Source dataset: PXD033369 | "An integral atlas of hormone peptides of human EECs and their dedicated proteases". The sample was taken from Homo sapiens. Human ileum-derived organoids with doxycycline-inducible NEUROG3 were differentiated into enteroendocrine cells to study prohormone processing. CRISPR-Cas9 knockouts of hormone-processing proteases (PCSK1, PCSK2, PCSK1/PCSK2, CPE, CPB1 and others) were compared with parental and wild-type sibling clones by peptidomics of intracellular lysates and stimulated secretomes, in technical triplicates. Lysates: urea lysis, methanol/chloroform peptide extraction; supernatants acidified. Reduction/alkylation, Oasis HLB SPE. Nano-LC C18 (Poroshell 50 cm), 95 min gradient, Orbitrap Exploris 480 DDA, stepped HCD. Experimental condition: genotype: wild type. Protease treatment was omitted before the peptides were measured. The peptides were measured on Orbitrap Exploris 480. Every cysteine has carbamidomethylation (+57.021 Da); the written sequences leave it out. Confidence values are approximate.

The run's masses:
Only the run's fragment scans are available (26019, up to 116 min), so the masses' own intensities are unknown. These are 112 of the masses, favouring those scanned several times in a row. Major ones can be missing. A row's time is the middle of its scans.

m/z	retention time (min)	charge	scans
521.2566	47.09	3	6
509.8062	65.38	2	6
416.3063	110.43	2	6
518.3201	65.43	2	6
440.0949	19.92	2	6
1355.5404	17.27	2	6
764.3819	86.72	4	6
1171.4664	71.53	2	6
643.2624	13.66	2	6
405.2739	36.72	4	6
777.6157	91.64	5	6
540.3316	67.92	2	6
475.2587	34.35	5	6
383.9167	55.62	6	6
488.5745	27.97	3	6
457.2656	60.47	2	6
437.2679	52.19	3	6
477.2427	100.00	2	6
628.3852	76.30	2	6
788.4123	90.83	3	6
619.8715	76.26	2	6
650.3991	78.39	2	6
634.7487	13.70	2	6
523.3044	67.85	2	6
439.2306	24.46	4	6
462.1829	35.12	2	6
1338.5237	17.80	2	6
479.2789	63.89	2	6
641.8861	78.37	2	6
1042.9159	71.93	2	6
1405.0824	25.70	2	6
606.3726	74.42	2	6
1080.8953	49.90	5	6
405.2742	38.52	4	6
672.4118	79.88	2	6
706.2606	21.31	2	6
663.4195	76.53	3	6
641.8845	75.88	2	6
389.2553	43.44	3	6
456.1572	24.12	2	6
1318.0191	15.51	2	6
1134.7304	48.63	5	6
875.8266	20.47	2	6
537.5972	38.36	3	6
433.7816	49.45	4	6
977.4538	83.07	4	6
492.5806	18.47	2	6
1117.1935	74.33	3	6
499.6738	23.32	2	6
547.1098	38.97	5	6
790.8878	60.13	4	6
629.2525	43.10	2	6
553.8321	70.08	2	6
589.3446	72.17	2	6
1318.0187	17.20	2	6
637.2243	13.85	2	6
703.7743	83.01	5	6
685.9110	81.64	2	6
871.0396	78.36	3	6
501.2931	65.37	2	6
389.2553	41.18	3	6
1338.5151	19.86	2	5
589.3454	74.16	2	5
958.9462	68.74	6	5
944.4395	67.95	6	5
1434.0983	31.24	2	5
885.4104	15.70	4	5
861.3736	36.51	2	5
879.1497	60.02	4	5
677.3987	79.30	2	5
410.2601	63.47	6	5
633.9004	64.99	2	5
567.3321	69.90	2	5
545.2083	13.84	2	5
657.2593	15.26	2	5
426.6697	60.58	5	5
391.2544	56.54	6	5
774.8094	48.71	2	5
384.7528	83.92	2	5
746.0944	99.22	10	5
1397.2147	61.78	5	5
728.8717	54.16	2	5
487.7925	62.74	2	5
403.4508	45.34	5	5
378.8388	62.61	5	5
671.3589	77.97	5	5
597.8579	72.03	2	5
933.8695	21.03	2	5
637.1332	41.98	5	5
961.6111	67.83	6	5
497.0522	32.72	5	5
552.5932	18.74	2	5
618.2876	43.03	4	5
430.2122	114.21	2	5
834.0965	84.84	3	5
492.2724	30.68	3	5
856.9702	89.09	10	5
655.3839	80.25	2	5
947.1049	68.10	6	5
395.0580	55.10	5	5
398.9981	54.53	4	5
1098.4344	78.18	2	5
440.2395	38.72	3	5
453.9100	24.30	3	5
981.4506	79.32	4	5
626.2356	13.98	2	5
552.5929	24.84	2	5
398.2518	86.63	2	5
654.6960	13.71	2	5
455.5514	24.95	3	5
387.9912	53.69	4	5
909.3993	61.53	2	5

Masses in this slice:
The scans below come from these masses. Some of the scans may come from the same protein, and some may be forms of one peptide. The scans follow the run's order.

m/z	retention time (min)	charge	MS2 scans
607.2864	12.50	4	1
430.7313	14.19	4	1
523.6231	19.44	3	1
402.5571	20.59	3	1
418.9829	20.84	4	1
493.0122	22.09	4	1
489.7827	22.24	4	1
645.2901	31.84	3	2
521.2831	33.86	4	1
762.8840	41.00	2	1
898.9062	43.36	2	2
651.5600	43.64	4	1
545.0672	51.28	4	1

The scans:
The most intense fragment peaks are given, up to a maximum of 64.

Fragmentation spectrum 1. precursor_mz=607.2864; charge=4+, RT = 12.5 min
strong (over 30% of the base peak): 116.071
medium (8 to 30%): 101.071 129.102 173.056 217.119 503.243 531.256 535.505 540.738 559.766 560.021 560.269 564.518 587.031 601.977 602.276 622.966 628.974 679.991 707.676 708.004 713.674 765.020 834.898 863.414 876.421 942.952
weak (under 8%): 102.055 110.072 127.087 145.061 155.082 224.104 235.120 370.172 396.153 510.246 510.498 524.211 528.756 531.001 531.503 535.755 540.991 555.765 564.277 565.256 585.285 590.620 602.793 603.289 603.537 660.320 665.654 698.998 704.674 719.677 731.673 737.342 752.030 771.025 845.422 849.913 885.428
Peak labels: 101.071 immonium Q, 110.072 immonium H, 116.071 y1, 145.061 a2, 173.056 b2, 217.119 y2, 370.172 internal-PGSQ, 396.153 b5-H2O, 524.211 b6-H2O, 564.277 y22 4+, 628.974 y18 3+, 719.677 y21 3+, 737.342 b22 3+, 752.030 y22 3+, 771.025 b23 3+, 885.428 y17-H2O 2+, 942.952 y18 2+
Match: DGPGSQPGTHPHPHPHPHPGGQTP
How sure: low
Also possible: n/a
Source protein: Neuroblastoma suppressor of tumorigenicity 1 (NBL1, P41271), if the peptide is right

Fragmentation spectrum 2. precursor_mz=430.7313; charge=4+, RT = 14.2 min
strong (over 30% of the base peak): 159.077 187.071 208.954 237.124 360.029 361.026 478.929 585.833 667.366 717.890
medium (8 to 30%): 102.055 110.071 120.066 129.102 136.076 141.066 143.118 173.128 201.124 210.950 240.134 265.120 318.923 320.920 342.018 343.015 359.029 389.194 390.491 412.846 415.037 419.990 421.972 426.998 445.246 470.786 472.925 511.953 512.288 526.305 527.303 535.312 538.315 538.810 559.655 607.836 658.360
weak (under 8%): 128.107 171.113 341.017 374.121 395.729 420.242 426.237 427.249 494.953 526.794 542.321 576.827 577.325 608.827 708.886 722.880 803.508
Peak labels: 102.055 y1-H2O, 110.071 immonium H, 120.066 y1, 136.076 immonium Y, 143.118 internal-AV-CO, 159.077 a2, 171.113 internal-AV, 187.071 b2, 201.124 y2-H2O, 237.124 internal-TY-CO, 265.120 internal-TY, 445.246 y11 3+, 470.786 y8 2+, 478.929 y12 3+, 511.953 y13 3+, 512.288 y13 3+ iso1, 526.305 y9-H2O 2+, 526.794 y9-NH3 2+, 535.312 y9 2+, 576.827 y10-H2O 2+, 577.325 y10-NH3 2+, 585.833 y10 2+, 658.360 y11-H2O 2+, 667.366 y11 2+, 708.886 y12-H2O 2+, 717.890 y12 2+, 803.508 y7
Match: DAVTYTEHAKRKTVT
How sure: high
Also possible: n/a
Source protein: Histone H4 (H4C1, P62805)

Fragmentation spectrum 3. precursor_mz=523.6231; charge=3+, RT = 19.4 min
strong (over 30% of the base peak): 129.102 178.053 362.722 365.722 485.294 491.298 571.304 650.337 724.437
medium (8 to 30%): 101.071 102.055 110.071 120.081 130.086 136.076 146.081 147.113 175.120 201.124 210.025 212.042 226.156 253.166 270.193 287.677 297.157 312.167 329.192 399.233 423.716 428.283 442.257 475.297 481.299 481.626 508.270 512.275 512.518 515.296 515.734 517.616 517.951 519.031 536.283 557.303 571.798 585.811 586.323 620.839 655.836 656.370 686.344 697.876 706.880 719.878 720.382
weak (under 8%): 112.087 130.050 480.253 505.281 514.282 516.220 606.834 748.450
Peak labels: 102.055 immonium E, 112.087 immonium R-NH3, 175.120 y1, 253.166 b2-NH3, 270.193 b2, 312.167 y3-NH3, 329.192 y3, 399.233 b3, 442.257 b8 2+, 517.616 parent-H2O 3+, 517.951 parent-NH3 3+, 536.283 y10 2+, 557.303 y5, 571.304 b10 2+, 585.811 y11 2+, 620.839 b11 2+, 650.337 y12 2+, 656.370 b6, 686.344 y6, 697.876 b13 2+, 719.878 y13-NH3 2+, 720.382 y13-NH3 2+ iso1
Match: LREVSAAREEVPGR
How sure: high
Also possible: n/a
Source protein: V-type proton ATPase subunit B, kidney isoform (ATP6V1B1, P15313) (or a close relative)

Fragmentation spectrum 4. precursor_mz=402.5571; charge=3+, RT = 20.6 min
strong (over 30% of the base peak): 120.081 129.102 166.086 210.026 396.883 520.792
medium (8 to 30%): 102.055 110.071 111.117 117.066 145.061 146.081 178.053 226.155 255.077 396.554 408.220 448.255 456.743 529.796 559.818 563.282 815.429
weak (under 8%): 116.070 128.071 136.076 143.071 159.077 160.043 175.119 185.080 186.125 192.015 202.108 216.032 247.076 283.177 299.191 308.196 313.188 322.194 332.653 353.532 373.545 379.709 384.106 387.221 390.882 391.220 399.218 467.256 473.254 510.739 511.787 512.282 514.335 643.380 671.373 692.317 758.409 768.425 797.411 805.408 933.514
Peak labels: 102.055 immonium E, 117.066 a2, 120.081 immonium F, 145.061 b2, 166.086 y1, 186.125 internal-GK, 226.155 internal-PK, 283.177 internal-GPK, 313.188 b6-H2O 2+, 322.194 b6 2+, 373.545 y10 3+, 379.709 b7 2+, 396.554 parent-H2O 3+, 396.883 parent-NH3 3+, 399.218 b8-H2O 2+, 408.220 b8 2+, 448.255 y4, 456.743 b9 2+, 467.256 y8 2+, 511.787 b10-H2O 2+, 512.282 b10-NH3 2+, 514.335 b5, 520.792 b10 2+, 559.818 y10 2+, 563.282 y5, 643.380 b6, 692.317 y6, 758.409 b7, 797.411 b8-H2O, 805.408 y7, 815.429 b8, 933.514 y8
Match: SGKKLEDGPKF
How sure: high
Also possible: n/a
Source protein: Elongation factor 1-alpha 1 (EEF1A1, P68104) (or a close relative)

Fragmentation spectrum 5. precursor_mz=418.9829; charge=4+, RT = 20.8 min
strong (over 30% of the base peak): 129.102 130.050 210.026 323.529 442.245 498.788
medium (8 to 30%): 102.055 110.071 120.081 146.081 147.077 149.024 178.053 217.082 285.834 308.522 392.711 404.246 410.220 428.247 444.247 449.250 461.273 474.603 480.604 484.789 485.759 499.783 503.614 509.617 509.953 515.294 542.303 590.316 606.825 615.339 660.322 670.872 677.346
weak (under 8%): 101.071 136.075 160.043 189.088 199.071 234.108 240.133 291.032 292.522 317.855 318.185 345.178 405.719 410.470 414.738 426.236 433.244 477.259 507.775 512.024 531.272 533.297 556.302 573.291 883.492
Peak labels: 101.071 immonium Q, 102.055 immonium E, 130.050 y1-NH3, 147.077 y1, 217.082 y2-NH3, 234.108 y2, 318.185 b5-H2O 2+, 345.178 internal-SEK, 392.711 b6 2+, 433.244 b7-H2O 2+, 442.245 b7 2+, 444.247 y4-NH3, 461.273 y4, 480.604 b12 3+, 498.788 b8 2+, 509.617 b13 3+, 509.953 b13 3+ iso1, 533.297 b9-H2O 2+, 542.303 b9 2+, 573.291 y5-NH3, 590.316 y5, 606.825 b10 2+, 660.322 y6-NH3, 670.872 b11 2+, 677.346 y6
Match: (-17.03)-QRKKEMVLSEKVSQ
How sure: high
Also possible: n/a
Source protein: Dolichyl-diphosphooligosaccharide--protein glycosyltransferase subunit MAGT1 (MAGT1, Q9H0U3)

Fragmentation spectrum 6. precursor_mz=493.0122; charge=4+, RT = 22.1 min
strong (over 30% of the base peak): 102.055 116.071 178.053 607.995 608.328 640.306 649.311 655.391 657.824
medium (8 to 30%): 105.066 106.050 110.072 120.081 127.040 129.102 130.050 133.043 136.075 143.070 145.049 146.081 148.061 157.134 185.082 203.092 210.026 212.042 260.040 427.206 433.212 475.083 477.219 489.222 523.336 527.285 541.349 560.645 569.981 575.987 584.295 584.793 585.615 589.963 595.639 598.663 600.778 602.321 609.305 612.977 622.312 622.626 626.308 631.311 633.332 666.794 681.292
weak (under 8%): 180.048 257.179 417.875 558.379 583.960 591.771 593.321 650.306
Peak labels: 102.055 immonium E, 130.050 y1-H2O, 148.061 y1, 157.134 a2, 523.336 b5-H2O, 541.349 b5, 569.981 b15 3+, 595.639 y15 3+, 607.995 b16 3+, 608.328 b16 3+ iso1, 633.332 y16 3+, 649.311 y11-NH3 2+, 655.391 b6, 657.824 y11 2+
Match: AIRVTNPNARLRSEENE
How sure: fairly high
Also possible: n/a
Source protein: Large ribosomal subunit protein eL32 (RPL32, P62910)

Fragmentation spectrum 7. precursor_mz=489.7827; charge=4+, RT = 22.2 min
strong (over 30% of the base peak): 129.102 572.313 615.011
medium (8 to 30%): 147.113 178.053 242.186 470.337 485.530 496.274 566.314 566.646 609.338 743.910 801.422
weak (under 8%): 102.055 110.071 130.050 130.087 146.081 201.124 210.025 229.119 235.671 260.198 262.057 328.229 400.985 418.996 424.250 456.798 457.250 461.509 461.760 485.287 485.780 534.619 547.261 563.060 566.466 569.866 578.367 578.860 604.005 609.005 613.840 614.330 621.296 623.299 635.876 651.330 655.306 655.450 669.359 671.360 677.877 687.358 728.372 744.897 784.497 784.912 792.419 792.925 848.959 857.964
Peak labels: 102.055 immonium E, 129.102 y1-H2O, 130.087 y1-NH3, 147.113 y1, 201.124 internal-LD-CO, 229.119 internal-LD, 235.671 y4 2+, 242.186 b2, 260.198 y2, 328.229 y6 2+, 424.250 y11 3+, 456.798 y8 2+, 461.509 y16 4+, 461.760 y16 4+ iso1, 470.337 y4, 485.530 parent-NH3 4+, 485.780 parent-NH3 4+ iso1, 496.274 y13 3+, 534.619 y14 3+, 566.314 b15 3+, 566.646 b15 3+ iso1, 572.313 y15 3+, 578.367 y10 2+, 604.005 b16 3+, 615.011 y16 3+, 635.876 y11 2+, 651.330 b11 2+, 655.450 y6, 743.910 y13 2+, 784.497 y7, 792.419 b14 2+, 792.925 b14 2+ iso1, 801.422 y14 2+, 848.959 b15 2+, 857.964 y15 2+
Match: IKLDSEDKDKEGKPLLK
How sure: high
Also possible: n/a
Source protein: Elongation factor 2 (EEF2, P13639)

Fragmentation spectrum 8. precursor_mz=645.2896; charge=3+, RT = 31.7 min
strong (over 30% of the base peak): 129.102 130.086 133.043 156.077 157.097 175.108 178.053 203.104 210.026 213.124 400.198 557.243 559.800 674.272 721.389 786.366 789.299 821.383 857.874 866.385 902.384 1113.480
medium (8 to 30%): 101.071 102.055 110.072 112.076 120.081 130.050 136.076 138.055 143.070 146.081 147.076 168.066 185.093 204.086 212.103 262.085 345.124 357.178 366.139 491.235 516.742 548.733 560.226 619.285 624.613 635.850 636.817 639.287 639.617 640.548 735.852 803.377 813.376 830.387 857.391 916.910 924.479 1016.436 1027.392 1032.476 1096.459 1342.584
Peak labels: 101.071 immonium Q, 110.072 immonium H, 120.081 immonium F, 133.043 immonium C(cam), 156.077 y1, 175.108 a2, 185.093 b2-H2O, 203.104 b2, 212.103 internal-PN, 262.085 internal-TC, 345.124 b3-H2O, 400.198 y3, 516.742 b9 2+, 548.733 y9-NH3 2+, 557.243 y9 2+, 560.226 y4, 639.287 parent-H2O 3+, 639.617 parent-NH3 3+, 674.272 y5, 786.366 y13 2+, 789.299 y6, 803.377 b7-H2O, 821.383 b7, 857.874 y14-NH3 2+, 866.385 y14 2+, 902.384 y7, 916.910 y15 2+, 1016.436 y8, 1032.476 b9, 1096.459 y9-NH3, 1113.480 y9, 1342.584 y11
Match: TTCTKTQPNLDNCPFH
How sure: high
Also possible: n/a
Source protein: Cystatin-C (CST3, P01034)

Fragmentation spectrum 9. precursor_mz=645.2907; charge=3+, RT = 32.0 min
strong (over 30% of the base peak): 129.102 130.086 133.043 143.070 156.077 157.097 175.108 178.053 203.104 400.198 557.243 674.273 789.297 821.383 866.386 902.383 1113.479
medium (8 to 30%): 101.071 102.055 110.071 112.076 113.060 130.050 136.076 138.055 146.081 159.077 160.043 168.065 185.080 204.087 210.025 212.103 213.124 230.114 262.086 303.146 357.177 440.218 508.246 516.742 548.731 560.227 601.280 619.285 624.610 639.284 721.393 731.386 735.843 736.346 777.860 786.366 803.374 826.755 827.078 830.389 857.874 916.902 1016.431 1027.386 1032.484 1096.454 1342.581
The same precursor as scan 8 and at about the same time. Recurring here: that scan's y7, y8, y9, y9 2+, y11, y13 2+, y14 2+ and y15 2+.
Peak labels: 101.071 immonium Q, 110.071 immonium H, 133.043 immonium C(cam), 156.077 y1, 175.108 a2, 203.104 b2, 212.103 internal-PN, 230.114 internal-TQ, 262.086 internal-TC, 303.146 y2, 400.198 y3, 516.742 b9 2+, 548.731 y9-NH3 2+, 557.243 y9 2+, 560.227 y4, 639.284 parent-H2O 3+, 674.273 y5, 735.843 y12 2+, 736.346 y12 2+ iso1, 777.860 y13-NH3 2+, 786.366 y13 2+, 789.297 y6, 803.374 b7-H2O, 821.383 b7, 857.874 y14-NH3 2+, 866.386 y14 2+, 902.383 y7, 916.902 y15 2+, 1016.431 y8, 1032.484 b9, 1096.454 y9-NH3, 1113.479 y9, 1342.581 y11
Match: TTCTKTQPNLDNCPFH
How sure: high
Also possible: n/a
Source protein: Cystatin-C (CST3, P01034)

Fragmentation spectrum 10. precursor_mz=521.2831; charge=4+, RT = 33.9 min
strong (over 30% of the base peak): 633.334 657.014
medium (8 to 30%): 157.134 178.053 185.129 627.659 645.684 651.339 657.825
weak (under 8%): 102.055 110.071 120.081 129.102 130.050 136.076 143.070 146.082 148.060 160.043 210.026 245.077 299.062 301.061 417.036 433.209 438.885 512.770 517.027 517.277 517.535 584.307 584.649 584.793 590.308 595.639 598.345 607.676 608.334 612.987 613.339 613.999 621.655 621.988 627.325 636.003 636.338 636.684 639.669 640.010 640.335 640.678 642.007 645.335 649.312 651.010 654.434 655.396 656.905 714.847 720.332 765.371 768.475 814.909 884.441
Relative to scan 6, this peptide measures about 113.08 Da heavier. Recurring here: that scan's y1, y11 2+, y15 3+ and y16 3+. Moved by the same mass, divided by the ion's charge: that scan's b5 to 654.434 (b6 here), b6 to 768.475 (b7 here), b15 3+ to 607.676 (b16 3+ here).
Peak labels: 102.055 immonium E, 130.050 y1-H2O, 148.060 y1, 157.134 a2, 185.129 b2, 245.077 y2-NH3, 438.885 y11 3+, 517.027 parent-NH3 4+, 517.277 parent-NH3 4+ iso1, 595.639 y15 3+, 607.676 b16 3+, 633.334 y16 3+, 649.312 y11-NH3 2+, 654.434 b6, 657.014 y17 3+, 657.825 y11 2+, 714.847 y12 2+, 765.371 y13 2+, 768.475 b7, 814.909 y14 2+, 884.441 y15-NH3 2+
Match: LAIRVTNPNARLRSEENE
How sure: high
Also possible: n/a
Source protein: Large ribosomal subunit protein eL32 (RPL32, P62910)

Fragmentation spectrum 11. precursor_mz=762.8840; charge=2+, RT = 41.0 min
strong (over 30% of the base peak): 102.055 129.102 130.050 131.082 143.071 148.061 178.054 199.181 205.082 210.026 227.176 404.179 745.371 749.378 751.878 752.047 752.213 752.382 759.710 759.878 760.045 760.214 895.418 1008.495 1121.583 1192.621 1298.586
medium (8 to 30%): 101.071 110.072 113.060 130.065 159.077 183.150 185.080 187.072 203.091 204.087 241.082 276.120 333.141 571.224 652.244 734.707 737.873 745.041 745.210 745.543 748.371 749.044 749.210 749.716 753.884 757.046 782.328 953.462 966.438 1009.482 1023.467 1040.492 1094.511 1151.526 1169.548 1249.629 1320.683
Peak labels: 102.055 immonium E, 110.072 immonium H, 130.050 y1-H2O, 148.061 y1, 187.072 y2-H2O, 199.181 a2, 205.082 y2, 227.176 b2, 276.120 y3, 333.141 y4, 404.179 y5, 753.884 parent-H2O 2+, 895.418 b8, 953.462 y10, 1008.495 b9, 1040.492 y11, 1121.583 b10, 1151.526 y12-H2O, 1169.548 y12, 1192.621 b11, 1298.586 y13, 1320.683 b13
Match: IIEESGEHIIAGAGE
How sure: high
Also possible: n/a
Source protein: Elongation factor 2 (EEF2, P13639)

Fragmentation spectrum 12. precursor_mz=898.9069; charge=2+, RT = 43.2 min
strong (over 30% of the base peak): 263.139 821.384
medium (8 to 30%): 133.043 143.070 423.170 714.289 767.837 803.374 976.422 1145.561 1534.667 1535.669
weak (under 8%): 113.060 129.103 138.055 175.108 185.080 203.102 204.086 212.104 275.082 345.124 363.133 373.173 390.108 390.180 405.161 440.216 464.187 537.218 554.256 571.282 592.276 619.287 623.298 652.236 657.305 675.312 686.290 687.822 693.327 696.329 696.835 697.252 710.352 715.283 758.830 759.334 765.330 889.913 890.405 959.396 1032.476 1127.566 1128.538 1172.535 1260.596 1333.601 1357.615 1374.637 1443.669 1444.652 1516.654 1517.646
Relative to scan 8, the neutral mass is about 137.05 Da lighter. The peaks in common include scan 8's b2, b7 and b9. Shifted by that mass: that scan's y4 to 423.170 (y3 here), y5 to 537.218 (y4 here), y6 to 652.236 (y5 here), y7 to 765.330 (y6 here), y9 to 976.422 (y8 here).
Peak labels: 133.043 immonium C(cam), 175.108 a2, 203.102 b2, 212.104 internal-PN, 263.139 y2, 275.082 internal-NC, 345.124 b3-H2O, 363.133 b3, 390.108 internal-DNC, 390.180 internal-CTK, 405.161 y3-H2O, 423.170 y3, 440.216 internal-PNLD, 464.187 b4, 537.218 y4, 554.256 internal-PNLDN, 592.276 b5, 652.236 y5, 675.312 b6-H2O, 687.822 b12 2+, 693.327 b6, 714.289 internal-PNLDNC, 758.830 b13-H2O 2+, 759.334 b13-NH3 2+, 765.330 y6, 767.837 b13 2+, 803.374 b7-H2O, 821.384 b7, 890.405 parent-NH3 2+, 959.396 y8-NH3, 976.422 y8, 1032.476 b9, 1127.566 b10-H2O, 1128.538 b10-NH3, 1145.561 b10, 1260.596 b11, 1333.601 y11, 1357.615 b12-NH3, 1374.637 b12, 1516.654 b13-H2O, 1517.646 b13-NH3, 1534.667 b13, 1535.669 b13 iso1
Match: TTCTKTQPNLDNCPF
How sure: high
Also possible: n/a
Source protein: Cystatin-C (CST3, P01034)

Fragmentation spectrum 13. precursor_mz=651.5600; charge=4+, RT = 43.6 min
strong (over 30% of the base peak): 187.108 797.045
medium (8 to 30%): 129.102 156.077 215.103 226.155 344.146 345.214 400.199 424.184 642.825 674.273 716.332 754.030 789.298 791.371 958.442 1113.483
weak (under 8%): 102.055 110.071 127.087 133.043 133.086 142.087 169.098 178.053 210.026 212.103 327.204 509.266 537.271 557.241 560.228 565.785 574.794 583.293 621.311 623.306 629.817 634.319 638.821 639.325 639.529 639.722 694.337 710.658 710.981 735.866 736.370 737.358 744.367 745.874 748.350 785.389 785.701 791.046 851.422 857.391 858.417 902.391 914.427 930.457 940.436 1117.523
Against scan 9, the neutral mass is about 669.36 Da heavier. The peaks in common include that scan's y1, y3, y4, y5, y6, y7, y9 and y9 2+. Shifted by that mass, divided by the ion's charge: that scan's b9 2+ to 851.422 (b15 2+ here).
Peak labels: 102.055 immonium E, 110.071 immonium H, 133.043 immonium C(cam), 156.077 y1, 187.108 a2, 212.103 internal-PN, 215.103 b2, 344.146 b3, 400.199 y3, 557.241 y9 2+, 560.228 y4, 674.273 y5, 716.332 y18 3+, 737.358 b13-NH3 2+, 745.874 b13 2+, 754.030 y19 3+, 785.389 b14-H2O 2+, 789.298 y6, 797.045 y20 3+, 851.422 b15 2+, 857.391 y14-H2O 2+, 902.391 y7, 958.442 y16-H2O 2+, 1113.483 y9
Match: DVELGRTTCTKTQPNLDNCPFH
How sure: fairly high
Also possible: n/a
Source protein: Cystatin-C (CST3, P01034)

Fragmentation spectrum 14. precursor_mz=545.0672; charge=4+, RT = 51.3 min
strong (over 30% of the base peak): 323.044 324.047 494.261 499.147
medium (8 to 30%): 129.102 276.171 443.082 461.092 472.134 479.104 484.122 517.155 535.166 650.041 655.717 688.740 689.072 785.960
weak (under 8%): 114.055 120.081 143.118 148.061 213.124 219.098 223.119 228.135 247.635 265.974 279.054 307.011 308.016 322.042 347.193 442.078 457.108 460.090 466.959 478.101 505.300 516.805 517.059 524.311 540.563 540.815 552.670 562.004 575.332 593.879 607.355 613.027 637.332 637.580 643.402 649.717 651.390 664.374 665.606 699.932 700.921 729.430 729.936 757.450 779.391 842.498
Peak labels: 114.055 b1, 120.081 immonium F, 148.061 y1, 213.124 b2, 219.098 y2, 247.635 y4 2+, 347.193 y3, 466.959 b12 3+, 494.261 y4, 505.300 b13 3+, 516.805 y18 4+, 517.059 y18 4+ iso1, 524.311 b14 3+, 540.563 parent-H2O 4+, 540.815 parent-NH3 4+, 562.004 b15 3+, 575.332 y15 3+, 607.355 y5, 613.027 y16 3+, 651.390 b6-H2O, 655.717 y17 3+, 664.374 y6, 688.740 y18 3+, 689.072 y18 3+ iso1, 699.932 b12 2+, 757.450 b13 2+, 779.391 y7, 785.960 b14 2+, 842.498 b15 2+
Match: (+42.01)-AVQISKKRKFVADGIFKAE
How sure: high
Also possible: n/a
Source protein: Small ribosomal subunit protein uS3 (RPS3, P23396)

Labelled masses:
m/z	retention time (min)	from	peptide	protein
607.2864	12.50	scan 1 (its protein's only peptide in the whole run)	DGPGSQPGTHPHPHPHPHPGGQTP (uncertain)	NBL1, if the peptide is right (rests on one peptide)
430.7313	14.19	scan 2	DAVTYTEHAKRKTVT	H4C1
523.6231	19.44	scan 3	LREVSAAREEVPGR	ATP6V1B1 (or a close relative)
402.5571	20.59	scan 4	SGKKLEDGPKF	EEF1A1 (or a close relative)
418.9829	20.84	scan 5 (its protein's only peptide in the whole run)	(-17.03)-QRKKEMVLSEKVSQ	MAGT1 (rests on one peptide)
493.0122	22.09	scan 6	AIRVTNPNARLRSEENE	RPL32
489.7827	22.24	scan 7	IKLDSEDKDKEGKPLLK	EEF2
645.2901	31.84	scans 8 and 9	TTCTKTQPNLDNCPFH	CST3
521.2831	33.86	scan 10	LAIRVTNPNARLRSEENE	RPL32
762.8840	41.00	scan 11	IIEESGEHIIAGAGE	EEF2
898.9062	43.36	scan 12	TTCTKTQPNLDNCPF	CST3
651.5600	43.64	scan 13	DVELGRTTCTKTQPNLDNCPFH	CST3
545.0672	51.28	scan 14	(+42.01)-AVQISKKRKFVADGIFKAE	RPS3

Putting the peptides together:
- Scans 6 and 10: 2 peptides of Large ribosomal subunit protein eL32 (RPL32, P62910). These scans cover residues 118-135 of its 135 residues.
- Scans 7 and 11: 2 peptides of Elongation factor 2 (EEF2, P13639). These scans cover residues 321-337 and 537-551 of its 858 residues.
- Scans 8, 9, 12 and 13: 3 peptides of Cystatin-C (CST3, P01034). These scans cover residues 91-112 of its 146 residues.